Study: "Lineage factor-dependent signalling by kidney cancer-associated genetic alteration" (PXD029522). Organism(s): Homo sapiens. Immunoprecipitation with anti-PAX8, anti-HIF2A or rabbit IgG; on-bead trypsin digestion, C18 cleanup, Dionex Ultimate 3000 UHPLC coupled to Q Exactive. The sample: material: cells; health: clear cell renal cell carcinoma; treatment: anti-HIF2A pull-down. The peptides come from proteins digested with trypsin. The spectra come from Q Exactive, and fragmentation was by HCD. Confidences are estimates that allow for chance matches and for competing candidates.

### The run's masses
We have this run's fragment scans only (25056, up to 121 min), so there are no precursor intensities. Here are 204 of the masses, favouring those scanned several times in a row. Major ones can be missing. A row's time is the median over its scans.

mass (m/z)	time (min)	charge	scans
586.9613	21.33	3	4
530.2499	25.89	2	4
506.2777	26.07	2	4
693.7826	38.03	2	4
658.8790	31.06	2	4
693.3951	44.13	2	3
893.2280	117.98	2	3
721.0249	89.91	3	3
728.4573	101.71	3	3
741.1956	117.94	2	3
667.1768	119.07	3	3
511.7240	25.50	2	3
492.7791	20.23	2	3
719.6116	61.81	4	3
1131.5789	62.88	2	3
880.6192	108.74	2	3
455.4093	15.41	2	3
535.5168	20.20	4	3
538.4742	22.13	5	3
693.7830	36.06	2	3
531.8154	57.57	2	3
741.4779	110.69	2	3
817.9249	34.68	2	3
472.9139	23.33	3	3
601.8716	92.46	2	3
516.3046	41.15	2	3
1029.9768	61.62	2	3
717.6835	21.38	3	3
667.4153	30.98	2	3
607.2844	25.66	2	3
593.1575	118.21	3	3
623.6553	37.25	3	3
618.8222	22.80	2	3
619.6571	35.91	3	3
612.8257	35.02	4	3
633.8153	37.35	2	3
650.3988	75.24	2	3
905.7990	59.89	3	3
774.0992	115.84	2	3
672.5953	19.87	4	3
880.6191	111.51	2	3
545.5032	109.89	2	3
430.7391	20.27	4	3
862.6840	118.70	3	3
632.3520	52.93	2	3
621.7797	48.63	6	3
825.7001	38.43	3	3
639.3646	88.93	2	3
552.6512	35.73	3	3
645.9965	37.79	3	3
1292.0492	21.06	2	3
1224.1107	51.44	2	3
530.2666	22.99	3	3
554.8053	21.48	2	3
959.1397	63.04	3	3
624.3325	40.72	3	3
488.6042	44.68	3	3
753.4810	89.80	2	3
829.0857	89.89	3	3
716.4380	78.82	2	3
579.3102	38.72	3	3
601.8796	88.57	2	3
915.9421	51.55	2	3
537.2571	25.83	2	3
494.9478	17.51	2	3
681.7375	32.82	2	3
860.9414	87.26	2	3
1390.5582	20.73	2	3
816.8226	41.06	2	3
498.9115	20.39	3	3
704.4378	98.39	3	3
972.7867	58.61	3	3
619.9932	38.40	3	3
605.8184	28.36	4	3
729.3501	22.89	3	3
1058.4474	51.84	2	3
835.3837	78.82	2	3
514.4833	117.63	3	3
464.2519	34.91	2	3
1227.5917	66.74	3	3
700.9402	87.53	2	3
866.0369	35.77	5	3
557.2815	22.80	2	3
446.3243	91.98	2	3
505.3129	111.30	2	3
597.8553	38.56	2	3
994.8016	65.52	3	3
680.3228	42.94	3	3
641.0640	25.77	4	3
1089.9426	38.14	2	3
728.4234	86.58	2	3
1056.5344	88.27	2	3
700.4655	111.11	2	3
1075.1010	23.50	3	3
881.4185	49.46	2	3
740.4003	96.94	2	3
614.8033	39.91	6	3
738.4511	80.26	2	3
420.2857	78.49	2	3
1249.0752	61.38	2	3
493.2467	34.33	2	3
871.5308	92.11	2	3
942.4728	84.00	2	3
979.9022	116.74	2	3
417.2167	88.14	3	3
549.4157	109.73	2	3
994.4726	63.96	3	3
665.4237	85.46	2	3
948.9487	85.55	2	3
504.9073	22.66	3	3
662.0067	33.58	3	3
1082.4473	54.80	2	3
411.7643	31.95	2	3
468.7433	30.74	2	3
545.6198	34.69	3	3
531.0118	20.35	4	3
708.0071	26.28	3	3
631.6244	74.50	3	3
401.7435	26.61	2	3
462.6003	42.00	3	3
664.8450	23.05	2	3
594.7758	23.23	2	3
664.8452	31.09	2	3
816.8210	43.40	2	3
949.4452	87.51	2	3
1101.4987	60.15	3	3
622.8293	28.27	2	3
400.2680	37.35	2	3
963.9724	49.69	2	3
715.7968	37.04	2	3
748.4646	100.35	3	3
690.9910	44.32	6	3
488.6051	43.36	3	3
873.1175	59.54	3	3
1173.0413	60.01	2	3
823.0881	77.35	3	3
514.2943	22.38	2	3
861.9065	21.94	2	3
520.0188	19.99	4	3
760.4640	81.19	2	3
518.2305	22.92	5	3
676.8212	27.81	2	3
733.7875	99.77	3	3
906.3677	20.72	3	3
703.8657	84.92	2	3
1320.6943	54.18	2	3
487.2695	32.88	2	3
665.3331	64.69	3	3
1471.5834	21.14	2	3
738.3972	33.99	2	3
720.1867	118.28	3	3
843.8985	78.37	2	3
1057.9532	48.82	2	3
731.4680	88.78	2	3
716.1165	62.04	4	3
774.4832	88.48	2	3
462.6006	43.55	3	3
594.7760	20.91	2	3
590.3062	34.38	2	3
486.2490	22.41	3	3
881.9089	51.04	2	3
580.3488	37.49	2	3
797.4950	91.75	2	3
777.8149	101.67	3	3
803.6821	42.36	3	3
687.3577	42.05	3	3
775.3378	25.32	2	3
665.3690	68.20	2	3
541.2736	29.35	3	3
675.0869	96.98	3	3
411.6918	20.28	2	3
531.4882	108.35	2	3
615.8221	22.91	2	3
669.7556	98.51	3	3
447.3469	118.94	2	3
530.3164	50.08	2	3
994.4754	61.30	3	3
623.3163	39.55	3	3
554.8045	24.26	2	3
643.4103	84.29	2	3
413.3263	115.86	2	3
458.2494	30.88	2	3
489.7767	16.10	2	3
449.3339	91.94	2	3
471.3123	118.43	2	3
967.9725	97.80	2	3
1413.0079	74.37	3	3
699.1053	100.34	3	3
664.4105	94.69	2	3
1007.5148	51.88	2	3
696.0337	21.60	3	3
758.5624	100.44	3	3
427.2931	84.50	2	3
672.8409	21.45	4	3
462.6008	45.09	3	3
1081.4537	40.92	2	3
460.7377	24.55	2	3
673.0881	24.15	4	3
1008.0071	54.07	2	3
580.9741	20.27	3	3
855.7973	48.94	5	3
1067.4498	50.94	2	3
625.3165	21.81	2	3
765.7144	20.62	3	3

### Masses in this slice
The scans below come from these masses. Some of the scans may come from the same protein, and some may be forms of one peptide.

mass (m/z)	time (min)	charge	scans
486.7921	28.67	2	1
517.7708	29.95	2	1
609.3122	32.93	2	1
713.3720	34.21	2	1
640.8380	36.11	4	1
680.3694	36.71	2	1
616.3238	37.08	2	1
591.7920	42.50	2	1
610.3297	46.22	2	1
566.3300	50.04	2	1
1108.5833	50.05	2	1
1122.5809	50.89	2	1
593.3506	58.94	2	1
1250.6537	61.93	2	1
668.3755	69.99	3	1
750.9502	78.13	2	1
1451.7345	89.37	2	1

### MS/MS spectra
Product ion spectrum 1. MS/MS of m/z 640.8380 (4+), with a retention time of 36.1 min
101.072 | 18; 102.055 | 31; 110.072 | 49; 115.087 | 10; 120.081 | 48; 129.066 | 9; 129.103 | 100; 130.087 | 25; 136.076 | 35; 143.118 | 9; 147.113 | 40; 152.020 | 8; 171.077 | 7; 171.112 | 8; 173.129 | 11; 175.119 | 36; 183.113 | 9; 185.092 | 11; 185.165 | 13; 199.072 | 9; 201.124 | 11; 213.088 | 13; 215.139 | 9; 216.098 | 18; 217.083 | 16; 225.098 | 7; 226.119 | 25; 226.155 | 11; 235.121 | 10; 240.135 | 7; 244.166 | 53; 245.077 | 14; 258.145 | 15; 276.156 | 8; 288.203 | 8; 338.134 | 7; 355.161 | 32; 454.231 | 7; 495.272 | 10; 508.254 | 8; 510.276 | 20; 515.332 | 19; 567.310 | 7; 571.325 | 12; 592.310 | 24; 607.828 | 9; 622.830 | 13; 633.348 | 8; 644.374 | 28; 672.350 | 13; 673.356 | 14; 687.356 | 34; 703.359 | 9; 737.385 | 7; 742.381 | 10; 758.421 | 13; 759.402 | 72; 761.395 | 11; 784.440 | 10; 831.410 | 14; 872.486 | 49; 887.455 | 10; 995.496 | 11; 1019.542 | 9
Annotated peaks: 147.113 -> y(1) +K; 872.486 -> y(7); 607.828 -> y(11)++; 129.103 -> y(1)-H2O; 130.087 -> y(1)-NH3; 201.124 -> a(2); 101.072 -> immonium Q; 102.055 -> immonium E; 136.076 -> immonium Y
Peptide call: VEKAPQETYADIGGLDNQIQEIK picked at isotope +1 [55%]; or none of these [45%]
Source protein: 26S proteasome regulatory subunit 4 (PSMC1, P62191), if the peptide is right

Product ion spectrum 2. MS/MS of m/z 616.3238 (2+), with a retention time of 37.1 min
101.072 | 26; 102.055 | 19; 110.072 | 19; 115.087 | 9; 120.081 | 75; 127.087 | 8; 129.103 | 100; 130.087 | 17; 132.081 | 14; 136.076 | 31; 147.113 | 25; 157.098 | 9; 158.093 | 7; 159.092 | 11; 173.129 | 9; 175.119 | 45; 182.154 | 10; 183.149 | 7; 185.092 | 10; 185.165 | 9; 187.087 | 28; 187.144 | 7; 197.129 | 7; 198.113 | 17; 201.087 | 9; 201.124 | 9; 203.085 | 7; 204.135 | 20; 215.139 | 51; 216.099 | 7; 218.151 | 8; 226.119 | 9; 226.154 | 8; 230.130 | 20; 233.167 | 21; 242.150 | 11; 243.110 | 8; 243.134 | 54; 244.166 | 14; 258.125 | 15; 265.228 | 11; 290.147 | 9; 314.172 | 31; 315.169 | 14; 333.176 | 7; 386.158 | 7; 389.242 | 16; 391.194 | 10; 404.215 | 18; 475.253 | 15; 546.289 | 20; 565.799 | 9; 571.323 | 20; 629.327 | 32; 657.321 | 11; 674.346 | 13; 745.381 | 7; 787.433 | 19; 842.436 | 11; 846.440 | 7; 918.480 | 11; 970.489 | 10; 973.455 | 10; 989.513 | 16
Annotated peaks: 147.113 -> y(1) +K; 204.135 -> y(2) +G; 333.176 -> y(3) +E; 404.215 -> y(4) +A; 475.253 -> y(5) +A; 546.289 -> y(6) +A; 674.346 -> y(7) +Q; 787.433 -> y(8) +L; 918.480 -> y(9) +M; 989.513 -> y(10) +A; 243.134 -> b(2) +LE; 314.172 -> b(3) +A; 129.103 -> y(1)-H2O; 130.087 -> y(1)-NH3; 315.169 -> y(3)-H2O; 657.321 -> y(7)-NH3; 215.139 -> a(2); 101.072 -> immonium Q; 102.055 -> immonium E
Peptide call: LEAMLQAAAEGK [99%]
Source protein: Protein bicaudal C homolog 1 (BICC1, Q9H694)

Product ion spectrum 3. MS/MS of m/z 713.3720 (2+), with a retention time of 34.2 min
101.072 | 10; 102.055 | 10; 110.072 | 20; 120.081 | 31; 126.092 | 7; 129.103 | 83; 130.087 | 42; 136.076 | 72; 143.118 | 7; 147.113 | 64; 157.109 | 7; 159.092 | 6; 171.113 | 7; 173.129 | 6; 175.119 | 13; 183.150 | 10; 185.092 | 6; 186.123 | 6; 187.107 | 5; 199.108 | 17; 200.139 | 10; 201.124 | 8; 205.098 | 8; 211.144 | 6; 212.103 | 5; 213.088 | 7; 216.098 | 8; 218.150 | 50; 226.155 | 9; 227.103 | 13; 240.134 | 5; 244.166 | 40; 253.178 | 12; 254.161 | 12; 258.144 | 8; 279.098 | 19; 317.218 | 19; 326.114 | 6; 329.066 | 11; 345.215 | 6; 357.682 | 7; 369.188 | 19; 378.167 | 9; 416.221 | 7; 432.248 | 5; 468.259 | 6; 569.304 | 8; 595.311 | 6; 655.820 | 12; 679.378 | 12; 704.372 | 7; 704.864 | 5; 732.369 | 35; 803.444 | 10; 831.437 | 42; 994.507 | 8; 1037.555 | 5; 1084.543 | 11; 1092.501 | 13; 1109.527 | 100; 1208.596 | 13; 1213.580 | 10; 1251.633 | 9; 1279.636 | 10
Annotated peaks: 147.113 -> y(1) +K; 218.150 -> y(2) +A; 317.218 -> y(3) +V; 432.248 -> y(4) +D; 595.311 -> y(5) +Y; 254.161 -> b(2) +RP; 369.188 -> b(3) +D; 468.259 -> b(4) +V; 569.304 -> b(5) +T; 732.369 -> b(6) +Y; 831.437 -> b(7) +V; 416.221 -> b(7)++; 994.507 -> b(8) +Y; 1109.527 -> b(9) +D; 1208.596 -> b(10) +V; 1279.636 -> b(11) +A; 129.103 -> y(1)-H2O; 130.087 -> y(1)-NH3; 200.139 -> y(2)-H2O; 201.124 -> y(2)-NH3; 1251.633 -> y(11)-H2O; 357.682 -> b(6)-H2O++; 1092.501 -> b(9)-NH3; 803.444 -> a(7); 704.372 -> p-H2O++; 704.864 -> p-NH3++; 143.118 -> int. VA-CO; 171.113 -> int. VA; 185.092 -> int. PD-CO; 213.088 -> int. PD; 279.098 -> int. YD; 378.167 -> int. VYD; 136.076 -> immonium Y
Peptide call: RPDVTYVYDVAK [99%]
Source protein: Serine/threonine-protein kinase Nek7 (NEK7, Q8TDX7)

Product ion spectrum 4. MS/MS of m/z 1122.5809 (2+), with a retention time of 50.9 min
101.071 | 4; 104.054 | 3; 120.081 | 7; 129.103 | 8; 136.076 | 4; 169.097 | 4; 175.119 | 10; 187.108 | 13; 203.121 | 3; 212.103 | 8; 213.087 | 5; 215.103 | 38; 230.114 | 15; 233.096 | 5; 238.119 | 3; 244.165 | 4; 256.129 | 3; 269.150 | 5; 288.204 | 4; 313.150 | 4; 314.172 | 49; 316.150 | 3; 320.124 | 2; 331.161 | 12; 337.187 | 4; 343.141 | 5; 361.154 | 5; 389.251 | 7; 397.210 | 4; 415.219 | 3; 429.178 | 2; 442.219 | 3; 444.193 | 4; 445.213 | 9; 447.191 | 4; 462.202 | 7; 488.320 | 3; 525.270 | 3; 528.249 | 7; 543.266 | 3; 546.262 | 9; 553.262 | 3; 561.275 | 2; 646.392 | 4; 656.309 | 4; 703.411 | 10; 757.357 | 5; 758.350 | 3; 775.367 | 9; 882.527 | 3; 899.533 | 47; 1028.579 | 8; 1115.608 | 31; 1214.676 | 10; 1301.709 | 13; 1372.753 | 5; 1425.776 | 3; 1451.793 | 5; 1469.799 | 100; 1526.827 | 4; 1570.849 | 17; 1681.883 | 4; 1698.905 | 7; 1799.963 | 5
Annotated peaks: 389.251 -> y(3) +T[Formyl]IK; 488.320 -> y(4) +V; 646.392 -> y(6) +GT; 703.411 -> y(7) +G; 899.533 -> y(9) +PV; 1028.579 -> y(10) +E; 1115.608 -> y(11) +S; 1214.676 -> y(12) +V; 1301.709 -> y(13) +S; 1372.753 -> y(14) +A; 1469.799 -> y(15) +P; 1570.849 -> y(16) +T; 1698.905 -> y(17) +Q; 1799.963 -> y(18) +T; 215.103 -> b(2) +DV; 314.172 -> b(3) +V; 445.213 -> b(4) +M; 546.262 -> b(5) +T; 775.367 -> b(7) +QT; 129.103 -> y(1)-H2O; 1451.793 -> y(15)-H2O; 1681.883 -> y(17)-NH3; 528.249 -> b(5)-H2O; 656.309 -> b(6)-H2O; 757.357 -> b(7)-H2O; 758.350 -> b(7)-NH3; 187.108 -> a(2); 169.097 -> int. PA; 212.103 -> int. TQ-H2O; 230.114 -> int. TQ; 233.096 -> int. MT; 101.071 -> immonium Q; 104.054 -> immonium M
Peptide call: DVVMTQTPASVSEPVGGTVT[Formyl]IK [85%]; or none of these [15%]

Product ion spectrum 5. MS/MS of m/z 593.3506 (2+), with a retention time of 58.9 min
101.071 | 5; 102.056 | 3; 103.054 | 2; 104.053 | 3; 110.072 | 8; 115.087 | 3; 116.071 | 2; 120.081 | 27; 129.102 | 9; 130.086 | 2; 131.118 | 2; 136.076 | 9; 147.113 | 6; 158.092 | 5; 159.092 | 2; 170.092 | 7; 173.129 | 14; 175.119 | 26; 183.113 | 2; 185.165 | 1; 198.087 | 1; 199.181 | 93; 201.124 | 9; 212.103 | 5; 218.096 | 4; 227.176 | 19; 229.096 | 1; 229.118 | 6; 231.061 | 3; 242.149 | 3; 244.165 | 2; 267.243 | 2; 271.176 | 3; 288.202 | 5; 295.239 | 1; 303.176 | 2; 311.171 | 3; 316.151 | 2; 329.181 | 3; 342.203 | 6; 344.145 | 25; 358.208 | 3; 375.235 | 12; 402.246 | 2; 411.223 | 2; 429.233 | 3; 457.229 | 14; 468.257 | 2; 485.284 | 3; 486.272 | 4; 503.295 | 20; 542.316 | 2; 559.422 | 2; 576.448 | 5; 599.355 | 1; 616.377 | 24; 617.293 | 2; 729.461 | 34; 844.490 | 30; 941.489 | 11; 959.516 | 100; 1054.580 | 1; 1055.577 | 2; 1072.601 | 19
Annotated peaks: 175.119 -> y(1) +R; 288.202 -> y(2) +L; 375.235 -> y(3) +S; 503.295 -> y(4) +Q; 616.377 -> y(5) +L; 729.461 -> y(6) +L; 844.490 -> y(7) +D; 959.516 -> y(8) +N[Deamidated]; 1072.601 -> y(9) +I; 227.176 -> b(2) +II; 342.203 -> b(3) +N[Deamidated]; 457.229 -> b(4) +D; 158.092 -> y(1)-NH3; 271.176 -> y(2)-NH3; 358.208 -> y(3)-NH3; 485.284 -> y(4)-H2O; 486.272 -> y(4)-NH3; 599.355 -> y(5)-NH3; 1054.580 -> y(9)-H2O; 1055.577 -> y(9)-NH3; 199.181 -> a(2); 429.233 -> a(4); 173.129 -> int. SL-CO; 183.113 -> int. SL-H2O; 201.124 -> int. SL; 229.118 -> int. IN[Deamidated]; 231.061 -> int. N[Deamidated]D; 242.149 -> int. LQ; 311.171 -> int. LQS-H2O; 329.181 -> int. LQS; 344.145 -> int. IN[Deamidated]D; 101.071 -> immonium Q
Peptide call: IIN[Deamidated]DLLQSLR [99%]
Source protein: Far upstream element-binding protein 2 (KHSRP, Q92945)

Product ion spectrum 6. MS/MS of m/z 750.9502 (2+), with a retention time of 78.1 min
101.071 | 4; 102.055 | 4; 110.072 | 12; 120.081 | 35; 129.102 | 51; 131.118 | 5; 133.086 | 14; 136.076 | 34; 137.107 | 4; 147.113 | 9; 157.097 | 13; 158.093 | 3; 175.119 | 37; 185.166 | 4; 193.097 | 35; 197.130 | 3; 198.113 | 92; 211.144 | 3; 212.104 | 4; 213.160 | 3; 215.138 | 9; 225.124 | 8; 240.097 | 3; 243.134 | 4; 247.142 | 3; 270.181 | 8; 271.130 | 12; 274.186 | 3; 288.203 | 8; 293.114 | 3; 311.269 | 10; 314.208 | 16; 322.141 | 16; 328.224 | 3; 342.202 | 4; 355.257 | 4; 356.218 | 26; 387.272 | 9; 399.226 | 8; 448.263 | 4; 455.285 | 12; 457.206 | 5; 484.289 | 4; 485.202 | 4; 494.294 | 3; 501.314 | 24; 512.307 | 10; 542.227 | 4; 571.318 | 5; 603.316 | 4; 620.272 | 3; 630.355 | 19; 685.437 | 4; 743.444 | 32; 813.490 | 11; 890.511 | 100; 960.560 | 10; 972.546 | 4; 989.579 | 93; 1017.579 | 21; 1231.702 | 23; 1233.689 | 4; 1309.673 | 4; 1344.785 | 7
Annotated peaks: 175.119 -> y(1) +R; 288.203 -> y(2) +I; 387.272 -> y(3) +V; 501.314 -> y(4) +N; 630.355 -> y(5) +E; 743.444 -> y(6) +L; 890.511 -> y(7) +F; 989.579 -> y(8) +V; 1231.702 -> y(9) +K[Glutaryl]; 1344.785 -> y(10) +L; 157.097 -> b(2) +GV; 270.181 -> b(3) +L; 512.307 -> b(4) +K[Glutaryl]; 158.093 -> y(1)-NH3; 484.289 -> y(4)-NH3; 972.546 -> y(8)-NH3; 494.294 -> b(4)-H2O; 129.102 -> a(2); 185.166 -> int. VL-CO; 213.160 -> int. VL; 215.138 -> int. LE-CO; 225.124 -> int. LE-H2O; 243.134 -> int. LE; 247.142 -> int. VF; 314.208 -> int. K[Glutaryl]V-CO; 328.224 -> int. LK[Glutaryl]-CO; 342.202 -> int. K[Glutaryl]V; 356.218 -> int. LK[Glutaryl]; 455.285 -> int. VLK[Glutaryl]; 102.055 -> immonium E; 120.081 -> immonium F
Peptide call: GVLK[Glutaryl]VFLENVIR [90%]
Source protein: Histone H4 (H4C1, P62805)

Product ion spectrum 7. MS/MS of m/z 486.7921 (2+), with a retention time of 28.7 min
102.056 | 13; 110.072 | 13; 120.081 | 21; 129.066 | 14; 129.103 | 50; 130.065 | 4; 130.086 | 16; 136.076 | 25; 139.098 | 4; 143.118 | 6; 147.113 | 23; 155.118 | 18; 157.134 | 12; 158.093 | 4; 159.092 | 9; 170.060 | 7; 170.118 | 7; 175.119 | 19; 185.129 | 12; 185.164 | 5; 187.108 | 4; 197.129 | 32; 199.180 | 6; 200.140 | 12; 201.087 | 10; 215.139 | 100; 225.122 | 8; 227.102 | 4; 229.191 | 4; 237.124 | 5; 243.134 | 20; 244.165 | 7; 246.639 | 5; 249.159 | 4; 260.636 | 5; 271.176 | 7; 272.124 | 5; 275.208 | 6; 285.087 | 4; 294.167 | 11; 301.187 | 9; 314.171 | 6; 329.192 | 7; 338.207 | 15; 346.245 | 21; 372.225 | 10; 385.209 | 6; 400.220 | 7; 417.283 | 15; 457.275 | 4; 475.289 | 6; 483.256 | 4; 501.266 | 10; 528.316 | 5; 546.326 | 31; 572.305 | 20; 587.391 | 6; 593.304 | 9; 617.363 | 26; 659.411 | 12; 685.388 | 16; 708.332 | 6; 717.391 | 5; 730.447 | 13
Annotated peaks: 147.113 -> y(1) +K; 346.245 -> y(3) +KA; 417.283 -> y(4) +A; 546.326 -> y(5) +E; 617.363 -> y(6) +A; 730.447 -> y(7) +L; 243.134 -> b(2) +EL; 129.103 -> y(1)-H2O; 130.086 -> y(1)-NH3; 200.140 -> y(2)-H2O; 528.316 -> y(5)-H2O; 225.122 -> b(2)-H2O; 338.207 -> b(3)-H2O; 102.056 -> a(1); 215.139 -> a(2); 271.176 -> int. AKA; 272.124 -> int. AEA; 314.171 -> int. LAE; 385.209 -> int. LAEA; 400.220 -> int. AEAK
Peptide call: ELLAEAKAK [99%]
Source protein: Cytospin-B (SPECC1, Q5M775)

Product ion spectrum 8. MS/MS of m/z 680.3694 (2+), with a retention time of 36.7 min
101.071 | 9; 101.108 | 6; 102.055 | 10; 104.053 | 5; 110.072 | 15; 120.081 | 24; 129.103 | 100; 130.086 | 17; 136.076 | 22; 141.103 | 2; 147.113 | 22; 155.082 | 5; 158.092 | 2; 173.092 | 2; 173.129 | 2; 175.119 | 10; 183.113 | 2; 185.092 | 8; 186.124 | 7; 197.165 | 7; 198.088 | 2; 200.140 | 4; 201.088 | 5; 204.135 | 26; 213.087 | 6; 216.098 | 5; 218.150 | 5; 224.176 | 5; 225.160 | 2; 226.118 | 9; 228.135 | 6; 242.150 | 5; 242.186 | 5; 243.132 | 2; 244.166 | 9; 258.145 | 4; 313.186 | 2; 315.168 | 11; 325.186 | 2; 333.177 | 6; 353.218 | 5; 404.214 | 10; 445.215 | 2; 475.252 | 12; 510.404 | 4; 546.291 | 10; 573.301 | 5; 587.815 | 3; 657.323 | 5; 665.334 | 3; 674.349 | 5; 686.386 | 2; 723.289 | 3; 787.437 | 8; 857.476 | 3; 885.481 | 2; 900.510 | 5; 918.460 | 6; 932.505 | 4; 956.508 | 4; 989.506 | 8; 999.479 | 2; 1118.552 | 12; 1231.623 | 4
Compared with scan 2, the neutral mass is about 128.09 Da heavier. The peaks in common include that scan's y(3), y(4), y(5), y(6), y(7), y(8), y(9) and y(10).
Annotated peaks: 147.113 -> y(1) +K; 204.135 -> y(2) +G; 333.177 -> y(3) +E; 404.214 -> y(4) +A; 475.252 -> y(5) +A; 546.291 -> y(6) +A; 674.349 -> y(7) +Q; 787.437 -> y(8) +L; 918.460 -> y(9) +M; 989.506 -> y(10) +A; 1118.552 -> y(11) +E; 1231.623 -> y(12) +L; 242.186 -> b(2) +KL; 573.301 -> b(5) +EAM; 686.386 -> b(6) +L; 885.481 -> b(8) +QA; 956.508 -> b(9) +A; 129.103 -> y(1)-H2O; 130.086 -> y(1)-NH3; 186.124 -> y(2)-H2O; 315.168 -> y(3)-H2O; 657.323 -> y(7)-NH3; 224.176 -> b(2)-H2O; 225.160 -> b(2)-NH3; 353.218 -> b(3)-H2O; 101.108 -> a(1); 313.186 -> int. LQA; 445.215 -> int. LEAM; 101.071 -> immonium Q; 102.055 -> immonium E; 104.053 -> immonium M
Peptide call: KLEAMLQAAAEGK [99%]
Source protein: Protein bicaudal C homolog 1 (BICC1, Q9H694)

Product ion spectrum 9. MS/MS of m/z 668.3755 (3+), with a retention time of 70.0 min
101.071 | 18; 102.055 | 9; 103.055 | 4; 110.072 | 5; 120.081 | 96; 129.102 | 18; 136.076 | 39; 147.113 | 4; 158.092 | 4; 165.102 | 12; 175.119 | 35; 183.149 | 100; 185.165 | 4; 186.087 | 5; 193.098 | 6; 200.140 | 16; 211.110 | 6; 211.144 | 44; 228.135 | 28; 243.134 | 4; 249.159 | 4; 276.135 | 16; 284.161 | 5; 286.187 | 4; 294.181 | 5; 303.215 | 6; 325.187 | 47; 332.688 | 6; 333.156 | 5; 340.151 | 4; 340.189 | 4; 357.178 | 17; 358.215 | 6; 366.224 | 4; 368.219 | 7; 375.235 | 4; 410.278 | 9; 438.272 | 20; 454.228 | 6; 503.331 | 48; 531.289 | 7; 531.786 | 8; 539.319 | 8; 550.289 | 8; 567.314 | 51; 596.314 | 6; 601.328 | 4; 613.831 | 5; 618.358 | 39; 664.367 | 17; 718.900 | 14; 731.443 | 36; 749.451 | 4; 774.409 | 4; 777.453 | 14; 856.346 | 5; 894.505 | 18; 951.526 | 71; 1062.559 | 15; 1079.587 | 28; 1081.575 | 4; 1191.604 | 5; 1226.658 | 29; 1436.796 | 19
Annotated peaks: 175.119 -> y(1) +R; 303.215 -> y(2) +K; 503.331 -> y(4) +SL; 618.358 -> y(5) +D; 731.443 -> y(6) +I; 366.224 -> y(6)++; 894.505 -> y(7) +Y; 951.526 -> y(8) +G; 1079.587 -> y(9) +Q; 1226.658 -> y(10) +F; 613.831 -> y(10)++; 1436.796 -> y(12) +PI; 718.900 -> y(12)++; 211.144 -> b(2) +PI; 325.187 -> b(3) +N; 438.272 -> b(4) +L; 567.314 -> b(5) +E; 664.367 -> b(6) +P; 777.453 -> b(7) +I; 158.092 -> y(1)-NH3; 286.187 -> y(2)-NH3; 200.140 -> y(3)-NH3++; 601.328 -> y(5)-NH3; 1062.559 -> y(9)-NH3; 531.289 -> y(9)-H2O++; 531.786 -> y(9)-NH3++; 774.409 -> y(13)-H2O++; 550.289 -> b(5)-NH3; 183.149 -> a(2); 410.278 -> a(4); 539.319 -> a(5); 186.087 -> int. QG; 228.135 -> int. IN; 243.134 -> int. LE; 276.135 -> int. FQ; 333.156 -> int. FQG; 340.189 -> int. LEP; 357.178 -> int. NLE; 358.215 -> int. PIF; 454.228 -> int. NLEP; 101.071 -> immonium Q; 102.055 -> immonium E; 120.081 -> immonium F; 136.076 -> immonium Y
Peptide call: PINLEPIFQGYIDSLKR [99%]
Source protein: Keratin, type II cytoskeletal 2 epidermal (KRT2, P35908) (or a close relative), a common contaminant

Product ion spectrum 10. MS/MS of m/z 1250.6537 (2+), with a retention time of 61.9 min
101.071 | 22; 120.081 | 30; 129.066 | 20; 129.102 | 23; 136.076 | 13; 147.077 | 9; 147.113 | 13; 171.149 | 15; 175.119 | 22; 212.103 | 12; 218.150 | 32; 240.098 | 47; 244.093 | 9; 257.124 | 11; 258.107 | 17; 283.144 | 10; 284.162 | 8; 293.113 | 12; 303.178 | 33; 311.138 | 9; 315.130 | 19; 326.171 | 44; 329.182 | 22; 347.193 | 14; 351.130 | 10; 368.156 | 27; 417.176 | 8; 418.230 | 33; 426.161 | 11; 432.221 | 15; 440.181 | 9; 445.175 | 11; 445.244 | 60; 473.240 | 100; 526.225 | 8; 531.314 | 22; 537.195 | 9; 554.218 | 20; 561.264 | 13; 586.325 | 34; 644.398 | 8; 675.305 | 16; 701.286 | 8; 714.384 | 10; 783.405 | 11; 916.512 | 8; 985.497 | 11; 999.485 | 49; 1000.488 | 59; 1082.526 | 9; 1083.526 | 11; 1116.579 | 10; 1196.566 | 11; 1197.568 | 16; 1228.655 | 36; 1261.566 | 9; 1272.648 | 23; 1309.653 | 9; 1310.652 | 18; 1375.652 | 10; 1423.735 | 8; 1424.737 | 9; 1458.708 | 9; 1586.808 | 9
Annotated peaks: 147.113 -> y(1) +K; 218.150 -> y(2) +A; 347.193 -> y(3) +E; 418.230 -> y(4) +A; 531.314 -> y(5) +L; 644.398 -> y(6) +L; 258.107 -> b(2) +QE; 129.102 -> y(1)-H2O; 329.182 -> y(3)-H2O; 240.098 -> b(2)-H2O; 101.071 -> a(1)
Peptide call: QENEGGEKAALESQVRELLAEAK picked at isotope +1 [85%]; or none of these [15%]
Source protein: Cytospin-B (SPECC1, Q5M775)

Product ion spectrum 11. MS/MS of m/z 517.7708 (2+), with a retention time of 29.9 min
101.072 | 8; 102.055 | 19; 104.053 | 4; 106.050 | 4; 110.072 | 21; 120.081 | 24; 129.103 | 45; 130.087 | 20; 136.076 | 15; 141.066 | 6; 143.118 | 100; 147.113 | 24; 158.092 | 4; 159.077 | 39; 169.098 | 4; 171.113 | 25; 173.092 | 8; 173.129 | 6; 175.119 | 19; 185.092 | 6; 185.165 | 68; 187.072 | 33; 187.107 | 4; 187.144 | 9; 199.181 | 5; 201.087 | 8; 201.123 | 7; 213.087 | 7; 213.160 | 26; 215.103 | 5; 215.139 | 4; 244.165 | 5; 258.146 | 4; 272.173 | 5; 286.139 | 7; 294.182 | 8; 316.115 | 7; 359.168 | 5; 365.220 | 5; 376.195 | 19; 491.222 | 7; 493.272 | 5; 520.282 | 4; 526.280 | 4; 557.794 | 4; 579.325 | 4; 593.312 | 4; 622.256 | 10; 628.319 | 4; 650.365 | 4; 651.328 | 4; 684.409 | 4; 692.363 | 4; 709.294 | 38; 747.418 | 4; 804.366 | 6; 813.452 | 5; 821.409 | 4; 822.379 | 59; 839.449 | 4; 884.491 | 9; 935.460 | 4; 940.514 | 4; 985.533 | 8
Annotated peaks: 175.119 -> y(1) +R; 376.195 -> y(3) +NS; 491.222 -> y(4) +D; 709.294 -> y(6) +SM; 822.379 -> y(7) +L; 935.460 -> y(8) +I; 213.160 -> b(2) +VI; 158.092 -> y(1)-NH3; 359.168 -> y(3)-NH3; 804.366 -> y(7)-H2O; 185.165 -> a(2); 104.053 -> immonium M
Peptide call: VILSMDNSR [99%]
Source protein: Keratin, type II cytoskeletal 2 epidermal (KRT2, P35908) (or a close relative), a common contaminant

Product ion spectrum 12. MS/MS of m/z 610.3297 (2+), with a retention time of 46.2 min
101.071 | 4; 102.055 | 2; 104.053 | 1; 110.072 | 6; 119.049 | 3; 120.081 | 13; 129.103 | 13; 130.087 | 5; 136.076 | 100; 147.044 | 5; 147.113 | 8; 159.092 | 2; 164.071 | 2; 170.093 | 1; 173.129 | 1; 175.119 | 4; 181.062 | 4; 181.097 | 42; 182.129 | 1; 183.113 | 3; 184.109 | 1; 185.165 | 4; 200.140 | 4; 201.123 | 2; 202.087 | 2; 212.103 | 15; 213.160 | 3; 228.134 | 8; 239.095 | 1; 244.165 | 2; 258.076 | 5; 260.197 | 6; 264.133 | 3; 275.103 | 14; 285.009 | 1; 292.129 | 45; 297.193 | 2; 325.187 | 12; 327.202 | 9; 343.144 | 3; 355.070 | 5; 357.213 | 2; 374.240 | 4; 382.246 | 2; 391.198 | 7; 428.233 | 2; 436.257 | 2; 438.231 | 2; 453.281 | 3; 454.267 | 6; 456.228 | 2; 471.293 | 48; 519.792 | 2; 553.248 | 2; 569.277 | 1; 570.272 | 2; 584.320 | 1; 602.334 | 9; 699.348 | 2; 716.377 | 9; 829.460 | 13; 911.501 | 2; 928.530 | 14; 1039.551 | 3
Annotated peaks: 147.113 -> y(1) +K; 260.197 -> y(2) +L; 829.460 -> y(7); 928.530 -> y(8) +V; 292.129 -> b(2) +QY; 391.198 -> b(3) +V; 129.103 -> y(1)-H2O; 130.087 -> y(1)-NH3; 911.501 -> y(8)-NH3; 275.103 -> b(2)-NH3; 101.071 -> a(1); 264.133 -> a(2); 104.053 -> immonium M; 110.072 -> immonium H; 136.076 -> immonium Y
Peptide call: QYVAHIM[Oxidation]TLK [70%]; or YQVAHIM[Oxidation]TLK [20%]
Source protein: Intermembrane lipid transfer protein VPS13C (VPS13C, Q709C8), if the peptide is right

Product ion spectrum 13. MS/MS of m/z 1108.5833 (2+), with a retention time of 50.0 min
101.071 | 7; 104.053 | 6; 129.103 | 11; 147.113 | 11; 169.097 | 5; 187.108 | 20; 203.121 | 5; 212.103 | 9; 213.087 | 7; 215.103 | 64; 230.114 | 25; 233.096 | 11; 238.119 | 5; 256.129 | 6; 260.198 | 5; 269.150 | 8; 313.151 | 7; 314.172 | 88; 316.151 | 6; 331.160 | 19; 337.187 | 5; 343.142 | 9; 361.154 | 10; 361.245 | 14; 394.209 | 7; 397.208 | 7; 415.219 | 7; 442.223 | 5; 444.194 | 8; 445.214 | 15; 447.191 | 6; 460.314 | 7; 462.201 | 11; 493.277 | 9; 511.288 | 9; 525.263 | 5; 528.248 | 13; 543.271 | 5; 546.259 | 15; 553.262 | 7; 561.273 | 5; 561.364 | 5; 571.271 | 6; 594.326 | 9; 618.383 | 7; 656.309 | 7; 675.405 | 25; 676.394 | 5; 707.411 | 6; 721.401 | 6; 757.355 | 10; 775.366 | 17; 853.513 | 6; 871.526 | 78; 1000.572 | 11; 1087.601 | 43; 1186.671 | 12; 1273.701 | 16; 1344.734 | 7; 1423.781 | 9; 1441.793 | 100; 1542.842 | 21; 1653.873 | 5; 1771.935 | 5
Relative to scan 4, this peptide measures about 28.00 Da lighter. Shared peaks include scan 4's b(2), b(3), b(4), b(5) and b(7). Shifted by that mass: scan 4's y(4) to 460.314, y(6) to 618.383, y(7) to 675.405, y(9) to 871.526, y(10) to 1000.572.
Annotated peaks: 147.113 -> y(1) +K; 260.198 -> y(2) +I; 361.245 -> y(3) +T; 460.314 -> y(4) +V; 561.364 -> y(5) +T; 618.383 -> y(6) +G; 675.405 -> y(7) +G; 871.526 -> y(9) +PV; 1000.572 -> y(10) +E; 1087.601 -> y(11) +S; 1186.671 -> y(12) +V; 1273.701 -> y(13) +S; 1344.734 -> y(14) +A; 1441.793 -> y(15) +P; 721.401 -> y(15)++; 1542.842 -> y(16) +T; 1771.935 -> y(18) +TQ; 215.103 -> b(2) +DV; 314.172 -> b(3) +V; 445.214 -> b(4) +M; 546.259 -> b(5) +T; 775.366 -> b(7) +QT; 129.103 -> y(1)-H2O; 853.513 -> y(9)-H2O; 1423.781 -> y(15)-H2O; 1653.873 -> y(17)-NH3; 528.248 -> b(5)-H2O; 656.309 -> b(6)-H2O; 757.355 -> b(7)-H2O; 187.108 -> a(2); 169.097 -> int. PA; 212.103 -> int. TQ-H2O; 230.114 -> int. TQ; 233.096 -> int. MT; 238.119 -> int. PAS-H2O; 256.129 -> int. PAS; 313.151 -> int. TQT-H2O; 316.151 -> int. VSE; 331.160 -> int. TQT; 343.142 -> int. MTQ-H2O; 361.154 -> int. MTQ; 462.201 -> int. MTQT; 511.288 -> int. PVGGTV; 571.271 -> int. PASVSE; 101.071 -> immonium Q; 104.053 -> immonium M
Peptide call: DVVMTQTPASVSEPVGGTVTIK [99%]

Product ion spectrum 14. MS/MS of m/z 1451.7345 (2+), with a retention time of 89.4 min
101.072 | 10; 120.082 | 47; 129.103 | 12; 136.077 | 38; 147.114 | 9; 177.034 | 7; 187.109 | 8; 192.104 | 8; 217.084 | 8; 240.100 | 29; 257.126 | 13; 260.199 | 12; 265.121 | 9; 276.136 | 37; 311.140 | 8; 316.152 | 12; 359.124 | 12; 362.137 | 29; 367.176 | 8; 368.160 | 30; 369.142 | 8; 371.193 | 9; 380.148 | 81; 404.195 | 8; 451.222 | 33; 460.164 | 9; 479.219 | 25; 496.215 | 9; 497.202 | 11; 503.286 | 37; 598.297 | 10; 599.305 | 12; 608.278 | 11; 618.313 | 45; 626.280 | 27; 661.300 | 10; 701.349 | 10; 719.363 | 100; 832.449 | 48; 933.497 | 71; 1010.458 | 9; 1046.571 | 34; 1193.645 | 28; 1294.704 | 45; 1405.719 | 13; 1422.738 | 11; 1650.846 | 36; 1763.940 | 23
Annotated peaks: 147.114 -> y(1) +K; 260.199 -> y(2) +L; 503.286 -> y(4) +QD; 618.313 -> y(5) +D; 719.363 -> y(6) +T; 832.449 -> y(7) +L; 933.497 -> y(8) +T; 1046.571 -> y(9) +L; 1193.645 -> y(10) +F; 1294.704 -> y(11) +T; 1422.738 -> y(12) +Q; 1650.846 -> y(14) +DL; 1763.940 -> y(15) +I; 265.121 -> b(2) +YT; 380.148 -> b(3) +D; 479.219 -> b(4) +V; 626.280 -> b(5) +F; 1010.458 -> b(8) +QQQ; 129.103 -> y(1)-H2O; 701.349 -> y(6)-H2O; 1405.719 -> y(12)-NH3; 362.137 -> b(3)-H2O; 608.278 -> b(5)-H2O; 451.222 -> a(4); 217.084 -> int. TD; 257.126 -> int. QQ; 276.136 -> int. FQ; 316.152 -> int. TDV; 359.124 -> int. DQD; 371.193 -> int. QEI; 404.195 -> int. FQQ; 101.072 -> immonium Q; 120.082 -> immonium F; 136.077 -> immonium Y
Peptide call: YTDVFQQQEIDLQTFLTLTDQDLK [99%]
Source protein: Protein bicaudal C homolog 1 (BICC1, Q9H694)

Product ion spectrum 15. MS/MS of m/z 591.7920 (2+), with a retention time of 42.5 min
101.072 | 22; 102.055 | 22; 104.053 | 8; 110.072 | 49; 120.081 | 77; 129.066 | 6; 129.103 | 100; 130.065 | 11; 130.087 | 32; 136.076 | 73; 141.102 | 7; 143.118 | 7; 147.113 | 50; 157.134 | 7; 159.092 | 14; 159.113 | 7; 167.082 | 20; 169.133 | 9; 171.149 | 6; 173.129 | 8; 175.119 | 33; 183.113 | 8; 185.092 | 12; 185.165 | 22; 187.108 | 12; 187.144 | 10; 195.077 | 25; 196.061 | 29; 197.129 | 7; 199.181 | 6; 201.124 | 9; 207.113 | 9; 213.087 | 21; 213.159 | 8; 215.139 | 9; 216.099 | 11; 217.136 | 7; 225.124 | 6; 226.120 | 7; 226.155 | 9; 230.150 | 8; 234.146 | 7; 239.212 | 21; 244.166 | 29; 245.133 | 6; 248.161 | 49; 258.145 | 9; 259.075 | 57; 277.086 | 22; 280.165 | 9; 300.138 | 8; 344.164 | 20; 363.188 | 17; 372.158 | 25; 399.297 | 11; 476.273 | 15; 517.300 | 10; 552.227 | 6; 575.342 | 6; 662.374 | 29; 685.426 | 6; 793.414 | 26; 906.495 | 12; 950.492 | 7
Annotated peaks: 147.113 -> y(1) +K; 248.161 -> y(2) +T; 363.188 -> y(3) +D; 476.273 -> y(4) +L; 575.342 -> y(5) +V; 662.374 -> y(6) +S; 793.414 -> y(7) +M; 906.495 -> y(8) +I; 277.086 -> b(2) +EM[Oxidation]; 129.103 -> y(1)-H2O; 130.087 -> y(1)-NH3; 230.150 -> y(2)-H2O; 213.087 -> b(2)-CH4SO; 259.075 -> b(2)-H2O; 372.158 -> b(3)-H2O; 102.055 -> a(1); 104.053 -> immonium M
Peptide call: EM[Oxidation]IMSVLDTK [99%]
Source protein: Protein bicaudal C homolog 1 (BICC1, Q9H694)

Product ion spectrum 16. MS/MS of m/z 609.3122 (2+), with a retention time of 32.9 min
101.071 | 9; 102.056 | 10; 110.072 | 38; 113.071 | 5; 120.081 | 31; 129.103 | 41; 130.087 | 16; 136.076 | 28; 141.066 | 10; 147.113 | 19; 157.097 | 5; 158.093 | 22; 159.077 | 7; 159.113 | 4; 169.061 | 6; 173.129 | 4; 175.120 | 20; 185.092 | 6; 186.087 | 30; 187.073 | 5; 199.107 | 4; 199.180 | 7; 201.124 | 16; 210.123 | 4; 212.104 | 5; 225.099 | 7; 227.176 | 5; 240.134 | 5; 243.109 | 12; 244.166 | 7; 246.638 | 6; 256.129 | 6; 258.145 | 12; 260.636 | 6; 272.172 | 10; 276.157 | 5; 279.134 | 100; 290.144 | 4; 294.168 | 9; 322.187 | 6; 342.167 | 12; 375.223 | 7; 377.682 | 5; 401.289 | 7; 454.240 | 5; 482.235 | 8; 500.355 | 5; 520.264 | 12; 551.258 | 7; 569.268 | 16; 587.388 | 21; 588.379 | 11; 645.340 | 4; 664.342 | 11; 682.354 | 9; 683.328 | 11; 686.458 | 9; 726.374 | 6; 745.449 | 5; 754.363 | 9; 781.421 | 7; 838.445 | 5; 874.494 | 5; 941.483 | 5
Annotated peaks: 279.134 -> y(2) +PY; 482.235 -> b(5); 569.268 -> b(6) +S; 682.354 -> b(7) +L; 781.421 -> b(8) +V; 838.445 -> b(9) +G; 185.092 -> b(2)-H2O; 256.129 -> b(3)-H2O; 551.258 -> b(6)-H2O; 664.342 -> b(7)-H2O; 454.240 -> a(5); 240.134 -> int. VGT-H2O; 258.145 -> int. VGT; 110.072 -> immonium H; 136.076 -> immonium Y
Peptide call: TTAAHSLVGTPY [99%]
Source protein: Serine/threonine-protein kinase Nek7 (NEK7, Q8TDX7) (or a close relative)

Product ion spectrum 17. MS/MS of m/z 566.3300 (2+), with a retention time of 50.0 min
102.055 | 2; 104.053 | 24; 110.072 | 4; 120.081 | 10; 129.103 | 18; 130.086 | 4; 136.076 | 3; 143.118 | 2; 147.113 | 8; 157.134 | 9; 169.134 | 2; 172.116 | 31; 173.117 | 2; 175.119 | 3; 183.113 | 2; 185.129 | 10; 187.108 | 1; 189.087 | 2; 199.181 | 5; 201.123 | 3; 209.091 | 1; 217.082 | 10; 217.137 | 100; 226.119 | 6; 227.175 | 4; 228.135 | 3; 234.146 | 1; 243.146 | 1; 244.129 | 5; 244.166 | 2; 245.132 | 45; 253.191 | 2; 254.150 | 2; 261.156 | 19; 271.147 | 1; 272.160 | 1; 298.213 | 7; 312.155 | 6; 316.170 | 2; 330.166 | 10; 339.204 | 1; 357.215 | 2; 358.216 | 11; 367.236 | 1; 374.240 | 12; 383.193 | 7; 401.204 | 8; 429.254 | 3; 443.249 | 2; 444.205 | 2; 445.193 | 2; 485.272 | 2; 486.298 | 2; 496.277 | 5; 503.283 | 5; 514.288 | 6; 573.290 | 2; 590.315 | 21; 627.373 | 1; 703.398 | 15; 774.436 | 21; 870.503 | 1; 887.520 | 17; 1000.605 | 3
Annotated peaks: 147.113 -> y(1) +K; 261.156 -> y(2) +N; 374.240 -> y(3) +L; 503.283 -> y(4) +E; 590.315 -> y(5) +S; 703.398 -> y(6) +I; 774.436 -> y(7) +A; 887.520 -> y(8) +L; 1000.605 -> y(9) +L; 245.132 -> b(2) +ML; 358.216 -> b(3) +L; 429.254 -> b(4) +A; 129.103 -> y(1)-H2O; 130.086 -> y(1)-NH3; 243.146 -> y(2)-H2O; 244.129 -> y(2)-NH3; 357.215 -> y(3)-NH3; 485.272 -> y(4)-H2O; 573.290 -> y(5)-NH3; 217.137 -> a(2); 157.134 -> int. LA-CO; 183.113 -> int. IS-H2O; 185.129 -> int. LA; 189.087 -> int. SE-CO; 199.181 -> int. LL-CO; 201.123 -> int. IS; 217.082 -> int. SE; 227.175 -> int. LL; 228.135 -> int. LN; 254.150 -> int. AIS-H2O; 272.160 -> int. AIS; 298.213 -> int. LLA; 312.155 -> int. ISE-H2O; 330.166 -> int. ISE; 401.204 -> int. AISE; 443.249 -> int. ISEL; 102.055 -> immonium E; 104.053 -> immonium M
Peptide call: MLLAISELNK [99%]
Source protein: Protein bicaudal C homolog 1 (BICC1, Q9H694)

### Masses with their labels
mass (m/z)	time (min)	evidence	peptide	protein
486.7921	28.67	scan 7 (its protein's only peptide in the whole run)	ELLAEAKAK	SPECC1 (rests on one peptide)
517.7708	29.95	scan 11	VILSMDNSR	KRT2 (or a close relative), a contaminant
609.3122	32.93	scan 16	TTAAHSLVGTPY	NEK7 (or a close relative)
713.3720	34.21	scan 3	RPDVTYVYDVAK	NEK7
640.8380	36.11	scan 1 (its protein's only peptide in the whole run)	VEKAPQETYADIGGLDNQIQEIK picked at isotope +1 (uncertain)	PSMC1, if the peptide is right (rests on one peptide)
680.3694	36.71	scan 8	KLEAMLQAAAEGK	BICC1
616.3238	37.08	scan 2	LEAMLQAAAEGK	BICC1
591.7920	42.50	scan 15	EM[Oxidation]IMSVLDTK	BICC1
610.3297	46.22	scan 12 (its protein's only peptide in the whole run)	QYVAHIM[Oxidation]TLK (uncertain)	VPS13C, if the peptide is right (rests on one peptide)
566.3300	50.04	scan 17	MLLAISELNK	BICC1
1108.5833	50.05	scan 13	DVVMTQTPASVSEPVGGTVTIK	-
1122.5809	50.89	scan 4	DVVMTQTPASVSEPVGGTVT[Formyl]IK	-
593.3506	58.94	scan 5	IIN[Deamidated]DLLQSLR	KHSRP
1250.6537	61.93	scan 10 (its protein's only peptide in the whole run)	QENEGGEKAALESQVRELLAEAK picked at isotope +1	SPECC1 (rests on one peptide)
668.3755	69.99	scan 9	PINLEPIFQGYIDSLKR	KRT2 (or a close relative), a contaminant
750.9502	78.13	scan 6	GVLK[Glutaryl]VFLENVIR	H4C1
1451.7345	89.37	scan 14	YTDVFQQQEIDLQTFLTLTDQDLK	BICC1

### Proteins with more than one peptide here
- Scans 2, 8, 14, 15 and 17: 5 peptides of Protein bicaudal C homolog 1 (BICC1, Q9H694). These scans cover residues 57-69, 120-129, 890-913 and 926-935 of its 974 residues.
- Scans 3 and 16: 2 peptides of Serine/threonine-protein kinase Nek7 (NEK7, Q8TDX7). These scans cover residues 190-201 and 282-293 of its 302 residues. 1 of the peptides could also come from a close relative.
- Scans 7 and 10: 2 peptides of Cytospin-B (SPECC1, Q5M775). These scans cover residues 156-180 of its 1068 residues.
- Scans 9 and 11: 2 peptides of Keratin, type II cytoskeletal 2 epidermal (KRT2, P35908), a common contaminant. These scans cover residues 222-238 and 333-341 of its 639 residues.